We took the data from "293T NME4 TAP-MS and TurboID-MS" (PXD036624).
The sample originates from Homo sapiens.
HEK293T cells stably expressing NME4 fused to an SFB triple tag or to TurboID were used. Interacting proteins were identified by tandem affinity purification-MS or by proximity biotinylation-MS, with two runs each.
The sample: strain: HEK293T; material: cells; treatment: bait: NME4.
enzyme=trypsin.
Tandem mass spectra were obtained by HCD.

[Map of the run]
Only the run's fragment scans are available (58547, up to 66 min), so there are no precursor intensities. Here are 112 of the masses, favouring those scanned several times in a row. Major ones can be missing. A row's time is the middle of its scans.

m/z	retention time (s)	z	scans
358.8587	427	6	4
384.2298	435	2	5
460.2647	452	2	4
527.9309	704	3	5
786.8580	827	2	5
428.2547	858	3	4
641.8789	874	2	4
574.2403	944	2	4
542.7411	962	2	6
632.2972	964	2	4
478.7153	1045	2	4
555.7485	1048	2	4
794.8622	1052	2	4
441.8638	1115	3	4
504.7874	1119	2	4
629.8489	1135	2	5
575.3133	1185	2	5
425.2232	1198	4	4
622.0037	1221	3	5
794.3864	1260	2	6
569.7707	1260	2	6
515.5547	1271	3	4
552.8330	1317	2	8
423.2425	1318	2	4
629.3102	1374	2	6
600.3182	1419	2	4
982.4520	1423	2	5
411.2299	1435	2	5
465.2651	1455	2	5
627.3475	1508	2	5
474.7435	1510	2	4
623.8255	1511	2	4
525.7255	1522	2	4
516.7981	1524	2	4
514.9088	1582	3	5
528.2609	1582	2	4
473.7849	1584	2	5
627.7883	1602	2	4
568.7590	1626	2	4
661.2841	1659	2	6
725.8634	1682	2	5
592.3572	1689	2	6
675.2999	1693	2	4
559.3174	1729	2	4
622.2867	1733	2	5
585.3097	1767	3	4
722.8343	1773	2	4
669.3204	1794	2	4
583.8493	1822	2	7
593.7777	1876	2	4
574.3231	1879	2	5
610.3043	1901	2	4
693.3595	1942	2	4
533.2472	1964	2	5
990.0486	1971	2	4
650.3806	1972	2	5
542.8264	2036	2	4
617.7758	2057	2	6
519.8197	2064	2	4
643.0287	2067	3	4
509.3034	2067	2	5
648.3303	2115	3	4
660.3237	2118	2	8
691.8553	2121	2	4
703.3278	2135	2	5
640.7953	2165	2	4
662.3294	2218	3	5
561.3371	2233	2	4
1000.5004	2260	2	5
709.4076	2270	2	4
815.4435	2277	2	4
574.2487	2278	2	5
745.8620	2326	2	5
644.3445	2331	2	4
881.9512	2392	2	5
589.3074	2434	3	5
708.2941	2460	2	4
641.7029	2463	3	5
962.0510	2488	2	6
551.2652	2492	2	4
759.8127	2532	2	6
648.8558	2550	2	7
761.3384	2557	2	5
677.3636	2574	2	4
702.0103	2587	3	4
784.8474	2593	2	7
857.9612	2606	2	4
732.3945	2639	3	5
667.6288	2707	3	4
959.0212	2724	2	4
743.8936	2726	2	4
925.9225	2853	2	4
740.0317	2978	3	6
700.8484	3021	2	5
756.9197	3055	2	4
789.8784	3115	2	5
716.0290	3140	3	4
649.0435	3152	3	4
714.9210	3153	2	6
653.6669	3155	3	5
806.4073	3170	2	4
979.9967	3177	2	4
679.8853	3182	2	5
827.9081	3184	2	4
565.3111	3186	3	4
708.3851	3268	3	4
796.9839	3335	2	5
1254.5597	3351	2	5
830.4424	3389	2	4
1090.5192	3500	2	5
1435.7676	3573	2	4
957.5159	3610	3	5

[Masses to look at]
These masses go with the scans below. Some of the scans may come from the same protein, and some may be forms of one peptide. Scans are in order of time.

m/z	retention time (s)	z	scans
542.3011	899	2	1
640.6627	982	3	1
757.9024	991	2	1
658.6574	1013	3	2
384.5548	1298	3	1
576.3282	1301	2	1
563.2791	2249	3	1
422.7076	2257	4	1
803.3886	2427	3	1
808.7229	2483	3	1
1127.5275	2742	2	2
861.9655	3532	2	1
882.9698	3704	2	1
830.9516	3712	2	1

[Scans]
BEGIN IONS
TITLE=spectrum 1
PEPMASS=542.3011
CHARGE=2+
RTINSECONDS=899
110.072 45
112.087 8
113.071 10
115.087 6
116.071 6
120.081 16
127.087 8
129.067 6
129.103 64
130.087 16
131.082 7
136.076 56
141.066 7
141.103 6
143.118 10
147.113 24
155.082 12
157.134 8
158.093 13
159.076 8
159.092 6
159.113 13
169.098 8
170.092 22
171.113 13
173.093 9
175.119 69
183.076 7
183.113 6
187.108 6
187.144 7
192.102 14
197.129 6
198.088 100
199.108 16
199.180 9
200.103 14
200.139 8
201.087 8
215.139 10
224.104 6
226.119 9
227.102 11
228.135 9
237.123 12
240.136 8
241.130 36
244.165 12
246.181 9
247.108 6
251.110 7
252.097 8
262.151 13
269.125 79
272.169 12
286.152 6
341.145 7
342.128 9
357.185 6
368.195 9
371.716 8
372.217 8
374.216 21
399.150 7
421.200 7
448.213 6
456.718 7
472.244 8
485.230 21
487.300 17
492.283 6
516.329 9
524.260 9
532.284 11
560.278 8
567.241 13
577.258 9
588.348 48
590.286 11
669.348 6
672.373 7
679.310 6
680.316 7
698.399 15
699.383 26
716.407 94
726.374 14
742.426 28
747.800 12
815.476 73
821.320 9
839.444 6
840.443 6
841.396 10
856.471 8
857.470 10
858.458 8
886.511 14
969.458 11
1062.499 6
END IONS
Assignments: 175.119 is y1, 374.216 is y3, 487.300 is y4, 588.348 is y5, 716.407 is y6, 815.476 is y7, 886.511 is y8, 141.066 is b1, 198.088 is b2, 269.125 is b3, 368.195 is b4, 158.093 is y1-NH3, 286.152 is y2-NH3, 357.185 is y3-NH3, 698.399 is y6-H2O, 699.383 is y6-NH3, 252.097 is b3-NH3, 113.071 is a1, 170.092 is a2, 241.130 is a3, 129.067 is internal GA, 143.118 is internal AV-CO, 171.113 is internal AV, 187.144 is internal TI-CO, 197.129 is internal TI-H2O, 200.103 is internal AQ, 200.139 is internal VQ-CO, 215.139 is internal TI, 228.135 is internal VQ, 112.087 is R-NH3 immonium
Potential peptides:
  [Delta:H(2)C(2)]-NGAVQTIAQR	0.85

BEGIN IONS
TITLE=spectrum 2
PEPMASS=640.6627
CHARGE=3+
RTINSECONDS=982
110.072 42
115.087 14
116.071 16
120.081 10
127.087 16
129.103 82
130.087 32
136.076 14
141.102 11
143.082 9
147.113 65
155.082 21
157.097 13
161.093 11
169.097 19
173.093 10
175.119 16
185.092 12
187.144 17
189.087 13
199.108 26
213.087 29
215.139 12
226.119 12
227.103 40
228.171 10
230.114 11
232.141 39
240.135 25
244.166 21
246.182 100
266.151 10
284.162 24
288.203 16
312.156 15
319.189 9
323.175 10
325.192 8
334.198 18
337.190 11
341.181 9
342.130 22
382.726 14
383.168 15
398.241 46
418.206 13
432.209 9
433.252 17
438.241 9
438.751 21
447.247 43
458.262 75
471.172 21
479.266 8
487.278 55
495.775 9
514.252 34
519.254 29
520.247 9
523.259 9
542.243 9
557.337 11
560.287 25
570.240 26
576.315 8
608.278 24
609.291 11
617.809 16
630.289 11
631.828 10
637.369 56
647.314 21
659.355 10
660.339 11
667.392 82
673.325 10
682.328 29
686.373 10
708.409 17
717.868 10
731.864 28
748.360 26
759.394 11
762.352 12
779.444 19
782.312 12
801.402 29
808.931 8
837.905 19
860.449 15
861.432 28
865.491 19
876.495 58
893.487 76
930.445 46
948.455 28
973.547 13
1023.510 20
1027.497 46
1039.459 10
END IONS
Assignments: 147.113 is y1, 246.182 is y2, 458.262 is y4, 557.337 is y5, 686.373 is y6, 801.402 is y7, 930.445 is y8, 1027.497 is y9, 514.252 is y9(2+), 155.082 is b2, 667.392 is b6, 334.198 is b6(2+), 382.726 is b7(2+), 893.487 is b8, 447.247 is b8(2+), 495.775 is b9(2+), 617.809 is b11(2+), 682.328 is b12(2+), 731.864 is b13(2+), 837.905 is b15(2+), 129.103 is y1-H2O, 130.087 is y1-NH3, 228.171 is y2-H2O, 325.192 is b6-H2O(2+), 438.241 is b8-H2O(2+), 609.291 is b11-NH3(2+), 673.325 is b12-H2O(2+), 127.087 is a2, 865.491 is a8, 312.156 is internal VPD, 341.181 is internal KDP, 342.130 is internal DPE, 471.172 is internal EPED, 570.240 is internal PEDEV
Potential peptides:
  GPLRKDPEPEDEVPDVK	0.99
Likely interfering peptide: GSTHPQPGVSPPAAPAAPGPK, charge 3, m/z 641.00; its peaks: 244.166 is y2, 383.168 is b4, 398.241 is y4, 608.278 is b6, 637.369 is y7, 708.409 is y8, 762.352 is b8, 779.444 is y9, 876.495 is y10, 948.455 is b10, 973.547 is y11

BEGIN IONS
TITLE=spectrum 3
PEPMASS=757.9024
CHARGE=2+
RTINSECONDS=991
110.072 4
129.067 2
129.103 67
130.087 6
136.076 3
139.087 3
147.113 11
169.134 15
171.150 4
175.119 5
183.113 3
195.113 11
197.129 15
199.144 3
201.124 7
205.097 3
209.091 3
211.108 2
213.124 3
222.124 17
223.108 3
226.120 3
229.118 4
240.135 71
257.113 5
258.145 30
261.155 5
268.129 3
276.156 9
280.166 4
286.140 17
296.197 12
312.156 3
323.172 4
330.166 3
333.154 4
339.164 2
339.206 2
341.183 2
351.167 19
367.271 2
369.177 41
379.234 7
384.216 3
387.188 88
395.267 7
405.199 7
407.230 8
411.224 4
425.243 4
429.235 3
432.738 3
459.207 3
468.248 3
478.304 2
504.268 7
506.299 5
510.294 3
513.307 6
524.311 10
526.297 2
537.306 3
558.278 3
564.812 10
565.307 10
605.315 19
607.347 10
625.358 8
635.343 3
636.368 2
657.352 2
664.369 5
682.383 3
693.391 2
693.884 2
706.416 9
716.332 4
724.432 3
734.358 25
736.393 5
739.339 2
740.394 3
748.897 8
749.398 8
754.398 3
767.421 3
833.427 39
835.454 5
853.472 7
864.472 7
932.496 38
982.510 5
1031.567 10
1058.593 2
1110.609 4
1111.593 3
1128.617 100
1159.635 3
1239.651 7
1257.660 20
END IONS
Assignments: 147.113 is y1, 276.156 is y2, 405.199 is y3, 504.268 is y4, 605.315 is y5, 734.358 is y6, 833.427 is y7, 932.496 is y8, 1031.567 is y9, 1128.617 is y10, 564.812 is y10(2+), 1257.660 is y11, 258.145 is b2, 387.188 is b3, 682.383 is b6, 1110.609 is b10, 1239.651 is b11, 129.103 is y1-H2O, 130.087 is y1-NH3, 1111.593 is y10-NH3, 240.135 is b2-H2O, 369.177 is b3-H2O, 664.369 is b6-H2O, 748.897 is prec-H2O(2+), 169.134 is internal PV-CO, 171.150 is internal VV-CO, 183.113 is internal TV-H2O, 197.129 is internal PV, 199.144 is internal VV, 201.124 is internal TV, 211.108 is internal VE-H2O, 229.118 is internal VE, 296.197 is internal PVV, 312.156 is internal VET-H2O, 330.166 is internal VET, 395.267 is internal PVVV, 425.243 is internal EPVV, 429.235 is internal VVET, 459.207 is internal ETVE, 524.311 is internal PVVVE, 625.358 is internal PVVVET, 749.398 is prec-H2O(2+)+i
Potential peptides:
  EKEPVVVETVEEK	0.99

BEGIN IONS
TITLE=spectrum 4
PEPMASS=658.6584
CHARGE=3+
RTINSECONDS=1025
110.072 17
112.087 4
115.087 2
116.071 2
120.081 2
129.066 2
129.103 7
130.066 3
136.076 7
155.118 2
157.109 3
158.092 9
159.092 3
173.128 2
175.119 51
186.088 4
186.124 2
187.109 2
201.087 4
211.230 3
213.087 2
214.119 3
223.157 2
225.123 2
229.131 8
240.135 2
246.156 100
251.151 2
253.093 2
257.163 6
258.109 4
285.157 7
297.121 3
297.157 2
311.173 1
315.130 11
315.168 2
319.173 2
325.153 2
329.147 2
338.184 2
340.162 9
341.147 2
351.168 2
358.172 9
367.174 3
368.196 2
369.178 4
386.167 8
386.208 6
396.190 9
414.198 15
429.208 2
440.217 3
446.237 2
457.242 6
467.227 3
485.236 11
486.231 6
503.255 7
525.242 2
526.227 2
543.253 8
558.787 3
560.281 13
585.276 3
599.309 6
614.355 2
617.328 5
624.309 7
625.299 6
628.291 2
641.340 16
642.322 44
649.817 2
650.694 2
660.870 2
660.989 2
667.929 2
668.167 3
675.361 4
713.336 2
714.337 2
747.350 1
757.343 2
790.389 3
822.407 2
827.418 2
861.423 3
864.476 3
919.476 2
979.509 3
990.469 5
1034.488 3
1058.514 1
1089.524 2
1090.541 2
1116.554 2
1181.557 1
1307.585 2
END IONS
Assignments: 175.119 is y1, 675.361 is y5, 338.184 is y5(2+), 790.389 is y6, 861.423 is y7, 990.469 is y8, 628.291 is b5, 757.343 is b6, 157.109 is y1-H2O, 158.092 is y1-NH3, 225.123 is b2-NH3, 112.087 is R-NH3 immonium
Potential peptides:
  [Delta:H(2)C(2)]-SKEEQEKVEADMIQQR	0.40

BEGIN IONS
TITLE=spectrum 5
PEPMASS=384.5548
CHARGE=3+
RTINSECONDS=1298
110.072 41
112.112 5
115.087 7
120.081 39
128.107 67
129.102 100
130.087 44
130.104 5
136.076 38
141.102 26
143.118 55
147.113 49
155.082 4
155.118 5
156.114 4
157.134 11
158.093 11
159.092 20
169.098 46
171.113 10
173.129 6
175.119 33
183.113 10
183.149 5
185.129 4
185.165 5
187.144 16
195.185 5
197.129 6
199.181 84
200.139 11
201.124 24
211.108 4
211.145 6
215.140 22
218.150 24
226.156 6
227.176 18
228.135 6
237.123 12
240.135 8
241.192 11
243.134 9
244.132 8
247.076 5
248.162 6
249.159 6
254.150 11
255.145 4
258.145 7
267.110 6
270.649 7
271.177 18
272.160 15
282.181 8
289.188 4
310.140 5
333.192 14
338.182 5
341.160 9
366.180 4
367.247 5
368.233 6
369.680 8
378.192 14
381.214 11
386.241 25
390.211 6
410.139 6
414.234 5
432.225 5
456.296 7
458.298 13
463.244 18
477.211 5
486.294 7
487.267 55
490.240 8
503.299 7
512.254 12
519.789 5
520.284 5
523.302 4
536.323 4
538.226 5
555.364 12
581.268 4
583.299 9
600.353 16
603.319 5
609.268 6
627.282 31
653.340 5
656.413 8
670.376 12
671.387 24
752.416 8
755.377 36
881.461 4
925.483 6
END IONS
Assignments: 147.113 is y1, 218.150 is y2, 381.214 is y3, 512.254 is y4, 627.282 is y5, 755.377 is y6, 378.192 is y6(2+), 925.483 is y8, 463.244 is y8(2+), 519.789 is y9(2+), 227.176 is b2, 129.102 is y1-H2O, 130.087 is y1-NH3, 200.139 is y2-H2O, 201.124 is y2-NH3, 609.268 is y5-H2O, 369.680 is y6-NH3(2+), 199.181 is a2, 410.139 is internal DMY, 414.234 is internal GIKD, 136.076 is Y immonium, 130.104 is y1-H2O+i
Potential peptides:
  LIGIKDMYAK	0.99

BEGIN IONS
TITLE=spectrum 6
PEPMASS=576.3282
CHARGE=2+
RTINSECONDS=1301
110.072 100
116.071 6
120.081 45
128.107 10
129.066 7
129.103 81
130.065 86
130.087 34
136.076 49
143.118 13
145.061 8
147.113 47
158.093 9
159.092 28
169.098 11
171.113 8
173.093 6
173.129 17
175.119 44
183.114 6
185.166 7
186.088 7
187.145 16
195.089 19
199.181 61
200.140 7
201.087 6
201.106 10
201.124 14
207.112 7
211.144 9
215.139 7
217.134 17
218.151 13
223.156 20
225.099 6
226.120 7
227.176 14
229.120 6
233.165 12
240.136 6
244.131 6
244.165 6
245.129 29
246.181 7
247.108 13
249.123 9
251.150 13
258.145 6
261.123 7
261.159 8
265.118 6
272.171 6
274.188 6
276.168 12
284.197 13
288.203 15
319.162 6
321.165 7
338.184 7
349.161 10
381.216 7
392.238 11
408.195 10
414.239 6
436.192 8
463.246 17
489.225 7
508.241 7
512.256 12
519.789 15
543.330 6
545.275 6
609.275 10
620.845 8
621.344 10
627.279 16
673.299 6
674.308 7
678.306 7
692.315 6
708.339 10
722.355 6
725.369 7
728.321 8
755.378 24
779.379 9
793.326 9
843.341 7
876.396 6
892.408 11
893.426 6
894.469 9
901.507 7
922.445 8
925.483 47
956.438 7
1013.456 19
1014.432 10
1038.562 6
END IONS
The same neutral mass as scan 5, at another charge and at about the same time. Recurring here: scan 5's y2, y3, y4, y5, y6, y8, y8(2+) and y9(2+).
Assignments: 147.113 is y1, 218.151 is y2, 381.216 is y3, 512.256 is y4, 627.279 is y5, 755.378 is y6, 925.483 is y8, 463.246 is y8(2+), 1038.562 is y9, 519.789 is y9(2+), 227.176 is b2, 284.197 is b3, 129.103 is y1-H2O, 130.087 is y1-NH3, 200.140 is y2-H2O, 201.124 is y2-NH3, 609.275 is y5-H2O, 199.181 is a2, 414.239 is internal GIKD, 136.076 is Y immonium
Potential peptides:
  LIGIKDMYAK	0.99

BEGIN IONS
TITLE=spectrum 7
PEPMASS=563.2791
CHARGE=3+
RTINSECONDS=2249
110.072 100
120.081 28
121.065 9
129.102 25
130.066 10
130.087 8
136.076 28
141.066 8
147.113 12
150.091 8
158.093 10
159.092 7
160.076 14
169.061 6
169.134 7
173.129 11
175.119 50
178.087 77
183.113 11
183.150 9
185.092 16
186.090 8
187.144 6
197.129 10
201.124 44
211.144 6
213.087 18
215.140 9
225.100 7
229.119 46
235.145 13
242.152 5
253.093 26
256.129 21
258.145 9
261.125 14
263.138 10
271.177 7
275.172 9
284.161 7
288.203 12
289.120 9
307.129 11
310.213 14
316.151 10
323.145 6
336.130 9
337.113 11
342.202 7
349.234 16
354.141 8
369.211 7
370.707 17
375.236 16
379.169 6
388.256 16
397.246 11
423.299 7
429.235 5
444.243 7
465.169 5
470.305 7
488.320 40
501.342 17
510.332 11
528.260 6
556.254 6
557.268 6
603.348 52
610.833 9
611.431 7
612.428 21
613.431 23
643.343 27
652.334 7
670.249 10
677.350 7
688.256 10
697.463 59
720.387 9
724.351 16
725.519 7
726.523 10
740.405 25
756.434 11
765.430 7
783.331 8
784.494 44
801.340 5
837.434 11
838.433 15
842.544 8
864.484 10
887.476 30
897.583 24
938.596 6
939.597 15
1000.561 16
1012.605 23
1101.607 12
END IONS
Assignments: 175.119 is y1, 288.203 is y2, 375.236 is y3, 488.320 is y4, 603.348 is y5, 740.405 is y6, 370.707 is y6(2+), 887.476 is y7, 444.243 is y7(2+), 1000.561 is y8, 1101.607 is y9, 677.350 is y11(2+), 688.256 is b5, 801.340 is b6, 158.093 is y1-NH3, 271.177 is y2-NH3, 470.305 is y4-H2O, 610.833 is y10-H2O(2+), 670.249 is b5-H2O, 783.331 is b6-H2O, 178.087 is a1, 307.129 is a2, 557.268 is prec-H2O(3+), 316.151 is internal DIS, 336.130 is internal DHT-H2O, 354.141 is internal DHT, 429.235 is internal DISL, 110.072 is H immonium, 120.081 is F immonium, 136.076 is Y immonium
Potential peptides:
  [Acetyl]-YEDHTIFHDISLR	0.90

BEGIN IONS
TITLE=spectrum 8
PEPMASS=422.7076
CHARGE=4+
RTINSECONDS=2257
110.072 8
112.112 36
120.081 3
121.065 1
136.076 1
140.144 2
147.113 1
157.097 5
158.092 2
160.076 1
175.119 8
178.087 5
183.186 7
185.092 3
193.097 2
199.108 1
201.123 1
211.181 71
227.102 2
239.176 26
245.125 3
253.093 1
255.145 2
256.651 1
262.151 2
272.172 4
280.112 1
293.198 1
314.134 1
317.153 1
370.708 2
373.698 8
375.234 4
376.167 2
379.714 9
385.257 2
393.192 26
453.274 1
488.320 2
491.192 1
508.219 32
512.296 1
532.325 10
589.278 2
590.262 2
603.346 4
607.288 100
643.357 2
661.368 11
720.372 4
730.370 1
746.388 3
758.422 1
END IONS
Assignments: 175.119 is y1, 375.234 is y3, 488.320 is y4, 603.346 is y5, 370.708 is y6(2+), 158.092 is y1-NH3, 178.087 is a1, 110.072 is H immonium, 120.081 is F immonium, 136.076 is Y immonium
Potential peptides:
  [Acetyl]-YEDHTIFHDISLR	0.35

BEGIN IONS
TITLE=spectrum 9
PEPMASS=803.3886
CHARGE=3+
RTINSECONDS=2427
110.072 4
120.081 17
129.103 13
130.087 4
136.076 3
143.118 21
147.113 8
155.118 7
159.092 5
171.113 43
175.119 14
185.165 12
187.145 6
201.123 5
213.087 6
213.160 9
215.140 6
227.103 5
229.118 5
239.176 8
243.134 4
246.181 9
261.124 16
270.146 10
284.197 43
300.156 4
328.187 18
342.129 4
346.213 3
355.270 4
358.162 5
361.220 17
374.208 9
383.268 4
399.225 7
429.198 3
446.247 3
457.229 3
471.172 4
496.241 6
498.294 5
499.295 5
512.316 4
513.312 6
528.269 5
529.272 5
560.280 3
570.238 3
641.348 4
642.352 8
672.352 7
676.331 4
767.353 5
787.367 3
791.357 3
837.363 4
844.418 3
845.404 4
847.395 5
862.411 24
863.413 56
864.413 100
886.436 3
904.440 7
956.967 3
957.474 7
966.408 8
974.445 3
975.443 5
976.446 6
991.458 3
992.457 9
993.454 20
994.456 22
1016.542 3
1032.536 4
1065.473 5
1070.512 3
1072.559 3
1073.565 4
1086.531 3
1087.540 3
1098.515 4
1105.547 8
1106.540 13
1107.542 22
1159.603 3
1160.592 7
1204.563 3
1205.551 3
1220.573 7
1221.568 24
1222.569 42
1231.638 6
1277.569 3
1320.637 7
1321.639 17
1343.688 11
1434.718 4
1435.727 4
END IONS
Assignments: nothing assigned
Potential peptides: none found

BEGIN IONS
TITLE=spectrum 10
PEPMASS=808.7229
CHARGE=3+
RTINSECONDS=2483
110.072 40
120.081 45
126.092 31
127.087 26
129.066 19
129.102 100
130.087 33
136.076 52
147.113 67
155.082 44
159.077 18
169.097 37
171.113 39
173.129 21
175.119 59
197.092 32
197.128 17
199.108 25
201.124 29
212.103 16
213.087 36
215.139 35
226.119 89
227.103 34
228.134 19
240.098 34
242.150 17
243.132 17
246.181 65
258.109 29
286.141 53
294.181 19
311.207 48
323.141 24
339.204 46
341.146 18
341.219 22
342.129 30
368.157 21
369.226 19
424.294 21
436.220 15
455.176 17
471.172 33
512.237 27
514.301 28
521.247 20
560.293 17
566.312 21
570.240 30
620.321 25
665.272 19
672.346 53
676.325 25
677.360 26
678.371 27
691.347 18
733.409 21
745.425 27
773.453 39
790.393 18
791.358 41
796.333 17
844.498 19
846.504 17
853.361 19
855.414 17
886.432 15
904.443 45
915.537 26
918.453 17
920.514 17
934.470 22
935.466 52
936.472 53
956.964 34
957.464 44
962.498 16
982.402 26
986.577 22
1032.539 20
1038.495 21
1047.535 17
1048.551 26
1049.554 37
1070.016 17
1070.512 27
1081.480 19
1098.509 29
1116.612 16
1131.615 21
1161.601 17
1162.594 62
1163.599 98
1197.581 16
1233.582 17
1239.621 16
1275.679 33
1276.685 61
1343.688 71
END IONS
Assignments: 147.113 is y1, 246.181 is y2, 676.325 is y5, 791.358 is y6, 904.443 is y7, 1032.539 is y8, 1131.615 is y9, 566.312 is y9(2+), 1343.688 is y11, 672.346 is y11(2+), 956.964 is y16(2+), 1070.016 is y18(2+), 171.113 is b1, 286.141 is b2, 512.237 is b4, 853.361 is b7, 982.402 is b8, 1081.480 is b9, 129.102 is y1-H2O, 130.087 is y1-NH3, 886.432 is y7-H2O, 342.129 is internal DPE, 471.172 is internal EPED, 570.240 is internal PEDEV, 957.464 is y16(2+)+i, 1070.512 is y18(2+)+i
Potential peptides:
  [Acetyl]-KDPEPEDEVPDVKLDWEDVK	0.85

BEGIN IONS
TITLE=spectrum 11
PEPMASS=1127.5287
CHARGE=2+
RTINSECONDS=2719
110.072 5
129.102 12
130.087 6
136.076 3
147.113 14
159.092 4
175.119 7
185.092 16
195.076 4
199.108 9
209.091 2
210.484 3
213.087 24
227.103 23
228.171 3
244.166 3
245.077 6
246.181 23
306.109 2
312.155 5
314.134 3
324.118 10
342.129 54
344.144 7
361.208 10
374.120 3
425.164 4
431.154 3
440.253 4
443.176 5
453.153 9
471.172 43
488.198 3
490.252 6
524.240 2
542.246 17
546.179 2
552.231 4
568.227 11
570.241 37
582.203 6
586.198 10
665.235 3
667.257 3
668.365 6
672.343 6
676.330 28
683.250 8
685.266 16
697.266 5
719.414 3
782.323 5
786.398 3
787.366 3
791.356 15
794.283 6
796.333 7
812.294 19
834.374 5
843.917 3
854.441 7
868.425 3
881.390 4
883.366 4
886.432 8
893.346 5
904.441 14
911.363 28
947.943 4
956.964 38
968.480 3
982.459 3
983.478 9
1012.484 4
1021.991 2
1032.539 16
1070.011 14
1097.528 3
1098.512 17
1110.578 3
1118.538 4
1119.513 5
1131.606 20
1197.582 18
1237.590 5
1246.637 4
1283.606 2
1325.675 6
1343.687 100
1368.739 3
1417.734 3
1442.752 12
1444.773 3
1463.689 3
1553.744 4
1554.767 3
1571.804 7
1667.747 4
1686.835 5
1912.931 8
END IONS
Compared with scan 10, the neutral mass is about 170.10 Da lighter. Shared peaks include that scan's y6, y7, y8, y9, y11, y11(2+), y16(2+) and y18(2+). Shifted by that mass: that scan's b4 to 342.129 (b3 here), b7 to 683.250 (b6 here), b8 to 812.294 (b7 here), b9 to 911.363 (b8 here).
Assignments: 147.113 is y1, 246.181 is y2, 361.208 is y3, 490.252 is y4, 676.330 is y5, 791.356 is y6, 904.441 is y7, 1032.539 is y8, 1131.606 is y9, 1246.637 is y10, 1343.687 is y11, 672.343 is y11(2+), 1442.752 is y12, 1571.804 is y13, 786.398 is y13(2+), 1686.835 is y14, 843.917 is y14(2+), 1912.931 is y16, 956.964 is y16(2+), 1070.011 is y18(2+), 213.087 is b2, 342.129 is b3, 568.227 is b5, 683.250 is b6, 812.294 is b7, 911.363 is b8, 1463.689 is b13, 129.102 is y1-H2O, 130.087 is y1-NH3, 228.171 is y2-H2O, 886.432 is y7-H2O, 1325.675 is y11-H2O, 1554.767 is y13-NH3, 1012.484 is y17-H2O(2+), 195.076 is b2-H2O, 324.118 is b3-H2O, 665.235 is b6-H2O, 794.283 is b7-H2O, 893.346 is b8-H2O, 185.092 is a2, 314.134 is a3, 883.366 is a8, 199.108 is internal PE-CO, 209.091 is internal PE-H2O, 227.103 is internal PE, 245.077 is internal ED, 312.155 is internal VPD, 344.144 is internal DEV, 374.120 is internal EDE, 431.154 is internal DWE, 440.253 is internal PDVK, 471.172 is internal EPED, 570.241 is internal PEDEV, 668.365 is internal PDVKLD, 697.266 is internal PEPEDE, 159.092 is W immonium
Potential peptides:
  DPEPEDEVPDVKLDWEDVK	0.99

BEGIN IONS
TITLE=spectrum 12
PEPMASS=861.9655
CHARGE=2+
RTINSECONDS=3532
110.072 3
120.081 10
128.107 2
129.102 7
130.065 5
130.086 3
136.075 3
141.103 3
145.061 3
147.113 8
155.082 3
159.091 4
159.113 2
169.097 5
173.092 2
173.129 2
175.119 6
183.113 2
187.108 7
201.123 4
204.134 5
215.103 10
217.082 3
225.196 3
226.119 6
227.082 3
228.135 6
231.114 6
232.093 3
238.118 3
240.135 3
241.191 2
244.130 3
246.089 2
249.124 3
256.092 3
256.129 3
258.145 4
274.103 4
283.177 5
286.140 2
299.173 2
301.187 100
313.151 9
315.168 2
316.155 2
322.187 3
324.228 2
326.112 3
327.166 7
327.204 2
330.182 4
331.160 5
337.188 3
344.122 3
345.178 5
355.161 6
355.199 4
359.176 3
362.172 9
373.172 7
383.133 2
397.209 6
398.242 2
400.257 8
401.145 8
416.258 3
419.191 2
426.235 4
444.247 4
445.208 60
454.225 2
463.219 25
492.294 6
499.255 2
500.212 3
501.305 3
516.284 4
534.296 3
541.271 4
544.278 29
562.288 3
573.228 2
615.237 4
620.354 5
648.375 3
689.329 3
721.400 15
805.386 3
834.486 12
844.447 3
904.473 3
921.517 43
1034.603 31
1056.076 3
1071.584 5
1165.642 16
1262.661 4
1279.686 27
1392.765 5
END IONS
Assignments: 175.119 is y1, 322.187 is y2, 492.294 is y4, 620.354 is y5, 721.400 is y6, 834.486 is y7, 921.517 is y8, 1034.603 is y9, 1165.642 is y10, 1279.686 is y11, 1392.765 is y12, 187.108 is b2, 244.130 is b3, 331.160 is b4, 444.247 is b5, 689.329 is b7, 1262.661 is y11-NH3, 169.097 is b2-H2O, 226.119 is b3-H2O, 313.151 is b4-H2O, 426.235 is b5-H2O, 159.113 is a2, 232.093 is internal SGS, 240.135 is internal GSI-H2O, 258.145 is internal GSI, 299.173 is internal QGL, 315.168 is internal SIN, 345.178 is internal SGSI, 359.176 is internal INM, 120.081 is F immonium
Potential peptides:
  VSGSINMLSLTQGLFR	0.99

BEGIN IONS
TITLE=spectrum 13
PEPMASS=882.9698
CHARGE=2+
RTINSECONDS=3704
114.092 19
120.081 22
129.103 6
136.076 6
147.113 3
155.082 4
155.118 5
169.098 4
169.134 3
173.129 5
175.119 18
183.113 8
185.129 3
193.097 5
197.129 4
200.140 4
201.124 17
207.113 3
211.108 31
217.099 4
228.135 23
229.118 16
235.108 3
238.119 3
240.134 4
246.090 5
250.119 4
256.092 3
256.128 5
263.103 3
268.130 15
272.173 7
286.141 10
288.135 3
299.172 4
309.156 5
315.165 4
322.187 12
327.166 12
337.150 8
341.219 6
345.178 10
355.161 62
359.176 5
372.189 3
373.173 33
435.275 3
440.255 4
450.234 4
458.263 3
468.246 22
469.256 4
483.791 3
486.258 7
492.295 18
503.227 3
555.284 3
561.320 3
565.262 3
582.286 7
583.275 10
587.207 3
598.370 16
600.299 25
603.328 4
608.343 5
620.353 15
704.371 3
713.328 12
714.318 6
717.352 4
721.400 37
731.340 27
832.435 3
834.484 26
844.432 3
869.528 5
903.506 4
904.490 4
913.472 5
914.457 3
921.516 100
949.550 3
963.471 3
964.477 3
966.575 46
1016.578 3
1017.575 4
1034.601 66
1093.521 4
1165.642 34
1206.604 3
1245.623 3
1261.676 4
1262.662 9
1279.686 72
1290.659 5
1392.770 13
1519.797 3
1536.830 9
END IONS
Compared with scan 12, the neutral mass is about 42.01 Da heavier. The peaks in common include that scan's y5, y6, y7, y8, y9, y10, y11 and y12. Shifted by that mass: that scan's b2 to 229.118, b3 to 286.141, b4 to 373.173, b5 to 486.258, b7 to 731.340.
Assignments: 175.119 is y1, 322.187 is y2, 435.275 is y3, 492.295 is y4, 620.353 is y5, 721.400 is y6, 834.484 is y7, 921.516 is y8, 1034.601 is y9, 1165.642 is y10, 1279.686 is y11, 1392.770 is y12, 1536.830 is y14, 229.118 is b2, 286.141 is b3, 373.173 is b4, 486.258 is b5, 600.299 is b6, 731.340 is b7, 844.432 is b8, 603.328 is y5-NH3, 704.371 is y6-NH3, 903.506 is y8-H2O, 904.490 is y8-NH3, 1017.575 is y9-NH3, 1261.676 is y11-H2O, 1262.662 is y11-NH3, 1519.797 is y14-NH3, 211.108 is b2-H2O, 268.130 is b3-H2O, 355.161 is b4-H2O, 468.246 is b5-H2O, 582.286 is b6-H2O, 583.275 is b6-NH3, 713.328 is b7-H2O, 714.318 is b7-NH3, 114.092 is a1, 201.124 is a2, 345.178 is a4, 458.263 is a5, 200.140 is internal IN-CO, 228.135 is internal IN, 246.090 is internal NM, 299.172 is internal QGL, 315.165 is internal SIN, 359.176 is internal INM, 372.189 is internal GSIN, 120.081 is F immonium
Potential peptides:
  [Acetyl]-VSGSINMLSLTQGLFR	0.80

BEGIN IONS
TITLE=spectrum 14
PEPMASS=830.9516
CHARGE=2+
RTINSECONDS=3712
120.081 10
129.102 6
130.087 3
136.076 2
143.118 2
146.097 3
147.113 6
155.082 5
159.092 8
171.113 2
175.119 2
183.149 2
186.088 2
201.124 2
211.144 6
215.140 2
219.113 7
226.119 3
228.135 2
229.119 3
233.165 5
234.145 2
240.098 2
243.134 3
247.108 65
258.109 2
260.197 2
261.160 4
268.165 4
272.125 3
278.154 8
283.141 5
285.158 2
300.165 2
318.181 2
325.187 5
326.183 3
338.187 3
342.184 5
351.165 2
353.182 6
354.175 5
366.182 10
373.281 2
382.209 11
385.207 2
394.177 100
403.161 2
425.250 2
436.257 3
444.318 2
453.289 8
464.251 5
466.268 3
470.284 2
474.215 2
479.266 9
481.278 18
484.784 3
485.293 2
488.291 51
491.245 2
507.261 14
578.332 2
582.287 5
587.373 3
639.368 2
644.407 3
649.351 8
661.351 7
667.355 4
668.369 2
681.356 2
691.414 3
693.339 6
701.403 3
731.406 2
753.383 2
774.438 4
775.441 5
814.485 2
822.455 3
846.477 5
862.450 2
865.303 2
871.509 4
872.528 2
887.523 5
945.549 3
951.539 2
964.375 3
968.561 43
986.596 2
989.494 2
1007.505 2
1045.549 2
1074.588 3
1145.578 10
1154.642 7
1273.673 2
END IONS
Assignments: 147.113 is y1, 278.154 is y2, 488.291 is y4, 701.403 is y6, 814.485 is y7, 871.509 is y8, 436.257 is y8(2+), 968.561 is y9, 484.784 is y9(2+), 1154.642 is y10, 247.108 is b2, 394.177 is b3, 507.261 is b4, 693.339 is b5, 129.102 is y1-H2O, 130.087 is y1-NH3, 470.284 is y4-H2O, 951.539 is y9-NH3, 219.113 is a2, 366.182 is a3, 479.266 is a4, 143.118 is internal GL-CO, 155.082 is internal PG, 171.113 is internal GL, 183.149 is internal PL-CO, 211.144 is internal PL, 228.135 is internal LN, 233.165 is internal FL-CO, 261.160 is internal FL, 268.165 is internal PGL, 285.158 is internal GLN, 318.181 is internal GFL, 342.184 is internal PLM, 382.209 is internal PGLN, 481.278 is internal PGLNV, 578.332 is internal PGLNVP, 120.081 is F immonium, 136.076 is Y immonium, 159.092 is W immonium
Potential peptides:
  [Delta:H(2)C(2)]-YGFLWPGLNVPLMK	0.90

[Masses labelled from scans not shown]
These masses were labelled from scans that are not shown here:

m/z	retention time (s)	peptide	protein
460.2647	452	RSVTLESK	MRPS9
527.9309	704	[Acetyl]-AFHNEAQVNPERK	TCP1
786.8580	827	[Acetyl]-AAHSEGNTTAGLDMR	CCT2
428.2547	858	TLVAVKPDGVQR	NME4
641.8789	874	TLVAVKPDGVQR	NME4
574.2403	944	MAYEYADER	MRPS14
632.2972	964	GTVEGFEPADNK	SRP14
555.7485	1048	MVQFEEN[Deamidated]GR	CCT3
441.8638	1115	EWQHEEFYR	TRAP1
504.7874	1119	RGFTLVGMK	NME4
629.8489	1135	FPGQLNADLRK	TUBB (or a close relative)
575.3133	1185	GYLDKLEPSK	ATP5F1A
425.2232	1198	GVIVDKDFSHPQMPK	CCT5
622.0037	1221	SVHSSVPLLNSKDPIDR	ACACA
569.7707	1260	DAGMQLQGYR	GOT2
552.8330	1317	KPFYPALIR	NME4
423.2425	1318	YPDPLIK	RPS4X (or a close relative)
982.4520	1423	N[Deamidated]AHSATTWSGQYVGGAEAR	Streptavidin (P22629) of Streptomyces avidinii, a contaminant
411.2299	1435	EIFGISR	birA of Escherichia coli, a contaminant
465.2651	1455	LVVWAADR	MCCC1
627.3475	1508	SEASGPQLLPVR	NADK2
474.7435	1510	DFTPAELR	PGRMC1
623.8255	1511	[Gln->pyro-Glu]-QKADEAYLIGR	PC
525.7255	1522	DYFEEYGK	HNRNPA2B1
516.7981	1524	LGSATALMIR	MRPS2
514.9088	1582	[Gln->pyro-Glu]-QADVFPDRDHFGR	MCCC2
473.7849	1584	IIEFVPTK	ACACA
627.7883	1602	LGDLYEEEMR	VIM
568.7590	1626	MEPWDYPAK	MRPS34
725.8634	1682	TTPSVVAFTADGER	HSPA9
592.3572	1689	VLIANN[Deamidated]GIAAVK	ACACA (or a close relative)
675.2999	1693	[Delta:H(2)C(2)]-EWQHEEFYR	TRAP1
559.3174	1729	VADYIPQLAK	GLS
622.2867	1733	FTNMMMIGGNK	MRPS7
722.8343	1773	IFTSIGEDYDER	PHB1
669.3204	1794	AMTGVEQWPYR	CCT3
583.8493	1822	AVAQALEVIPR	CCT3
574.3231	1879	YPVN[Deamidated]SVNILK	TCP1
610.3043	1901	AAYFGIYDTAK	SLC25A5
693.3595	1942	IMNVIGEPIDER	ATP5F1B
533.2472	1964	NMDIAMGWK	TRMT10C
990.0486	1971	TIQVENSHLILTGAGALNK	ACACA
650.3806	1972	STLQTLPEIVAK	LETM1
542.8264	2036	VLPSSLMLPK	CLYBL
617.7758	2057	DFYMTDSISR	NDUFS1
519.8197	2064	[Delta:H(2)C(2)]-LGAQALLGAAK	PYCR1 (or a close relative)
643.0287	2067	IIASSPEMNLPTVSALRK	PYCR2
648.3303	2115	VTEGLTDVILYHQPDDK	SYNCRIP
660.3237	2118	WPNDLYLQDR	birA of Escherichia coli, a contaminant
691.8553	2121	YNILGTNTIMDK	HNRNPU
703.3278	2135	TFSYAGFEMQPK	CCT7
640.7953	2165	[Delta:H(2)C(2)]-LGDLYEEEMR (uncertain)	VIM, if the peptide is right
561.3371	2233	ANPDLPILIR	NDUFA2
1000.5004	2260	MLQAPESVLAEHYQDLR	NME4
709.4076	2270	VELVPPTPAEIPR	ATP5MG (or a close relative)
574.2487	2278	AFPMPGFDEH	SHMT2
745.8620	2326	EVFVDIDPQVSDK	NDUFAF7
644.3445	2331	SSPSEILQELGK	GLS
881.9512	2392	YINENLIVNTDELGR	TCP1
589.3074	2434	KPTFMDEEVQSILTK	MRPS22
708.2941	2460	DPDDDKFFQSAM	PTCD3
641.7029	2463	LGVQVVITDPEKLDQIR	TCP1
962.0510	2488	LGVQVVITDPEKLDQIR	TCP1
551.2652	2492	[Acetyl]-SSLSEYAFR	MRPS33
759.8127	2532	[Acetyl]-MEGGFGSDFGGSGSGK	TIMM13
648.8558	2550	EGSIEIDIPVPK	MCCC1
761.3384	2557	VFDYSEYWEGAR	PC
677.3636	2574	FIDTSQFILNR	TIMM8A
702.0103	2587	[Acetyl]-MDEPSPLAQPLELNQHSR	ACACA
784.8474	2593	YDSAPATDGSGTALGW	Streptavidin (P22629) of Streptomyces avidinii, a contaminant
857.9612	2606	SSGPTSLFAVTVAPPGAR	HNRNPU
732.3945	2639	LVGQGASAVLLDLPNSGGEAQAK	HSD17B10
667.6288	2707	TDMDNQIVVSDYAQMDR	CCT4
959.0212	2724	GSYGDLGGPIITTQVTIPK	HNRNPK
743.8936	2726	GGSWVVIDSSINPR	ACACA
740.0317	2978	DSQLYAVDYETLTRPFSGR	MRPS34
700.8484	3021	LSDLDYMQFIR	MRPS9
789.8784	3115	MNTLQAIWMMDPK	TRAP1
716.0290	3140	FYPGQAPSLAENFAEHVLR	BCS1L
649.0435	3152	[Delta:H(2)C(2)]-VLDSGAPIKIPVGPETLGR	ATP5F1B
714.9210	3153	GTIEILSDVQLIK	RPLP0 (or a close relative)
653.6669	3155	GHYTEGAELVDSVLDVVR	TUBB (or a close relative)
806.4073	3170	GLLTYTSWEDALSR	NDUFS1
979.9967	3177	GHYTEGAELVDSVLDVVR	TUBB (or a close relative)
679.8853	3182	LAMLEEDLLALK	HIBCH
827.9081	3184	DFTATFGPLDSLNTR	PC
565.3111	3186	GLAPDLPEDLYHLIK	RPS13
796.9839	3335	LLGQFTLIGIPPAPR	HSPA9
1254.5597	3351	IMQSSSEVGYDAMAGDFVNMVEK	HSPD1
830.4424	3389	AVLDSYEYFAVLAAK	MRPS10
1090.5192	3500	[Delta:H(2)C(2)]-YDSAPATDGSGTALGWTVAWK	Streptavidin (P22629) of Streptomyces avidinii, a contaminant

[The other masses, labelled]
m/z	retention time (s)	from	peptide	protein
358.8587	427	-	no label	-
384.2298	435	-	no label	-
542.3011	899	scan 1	[Delta:H(2)C(2)]-NGAVQTIAQR	MRPS5
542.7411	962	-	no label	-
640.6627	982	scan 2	GPLRKDPEPEDEVPDVK	MRPS5
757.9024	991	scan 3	EKEPVVVETVEEK	MRPL50
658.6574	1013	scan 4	[Delta:H(2)C(2)]-SKEEQEKVEADMIQQR (only a guess)	MRPS5, if the peptide is right
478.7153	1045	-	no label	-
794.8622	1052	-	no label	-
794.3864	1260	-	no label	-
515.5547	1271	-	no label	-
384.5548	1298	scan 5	LIGIKDMYAK	MRPS5
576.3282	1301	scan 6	LIGIKDMYAK	MRPS5
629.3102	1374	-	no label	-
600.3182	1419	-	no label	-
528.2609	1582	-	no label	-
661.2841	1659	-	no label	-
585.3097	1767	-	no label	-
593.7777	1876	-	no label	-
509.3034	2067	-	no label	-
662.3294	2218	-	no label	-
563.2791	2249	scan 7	[Acetyl]-YEDHTIFHDISLR	MRPS5
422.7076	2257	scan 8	[Acetyl]-YEDHTIFHDISLR (only a guess)	MRPS5, if the peptide is right
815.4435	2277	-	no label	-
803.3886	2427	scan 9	no label	-
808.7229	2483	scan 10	[Acetyl]-KDPEPEDEVPDVKLDWEDVK	MRPS5
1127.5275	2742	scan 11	DPEPEDEVPDVKLDWEDVK	MRPS5
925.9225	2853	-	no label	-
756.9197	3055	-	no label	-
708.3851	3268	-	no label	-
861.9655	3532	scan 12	VSGSINMLSLTQGLFR	MRPS5
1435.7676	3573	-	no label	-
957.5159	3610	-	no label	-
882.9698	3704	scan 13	[Acetyl]-VSGSINMLSLTQGLFR (uncertain)	MRPS5, if the peptide is right
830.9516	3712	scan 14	[Delta:H(2)C(2)]-YGFLWPGLNVPLMK	MRPS5

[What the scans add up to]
- Scans 1, 2, 5, 6, 7, 10, 11, 12 and 14: 8 peptides of Small ribosomal subunit protein uS5m (MRPS5, P82675). These scans cover residues 137-160, 285-297, 326-351 and 389-412 of its 430 residues. Scans 4, 8 and 13 may belong here too.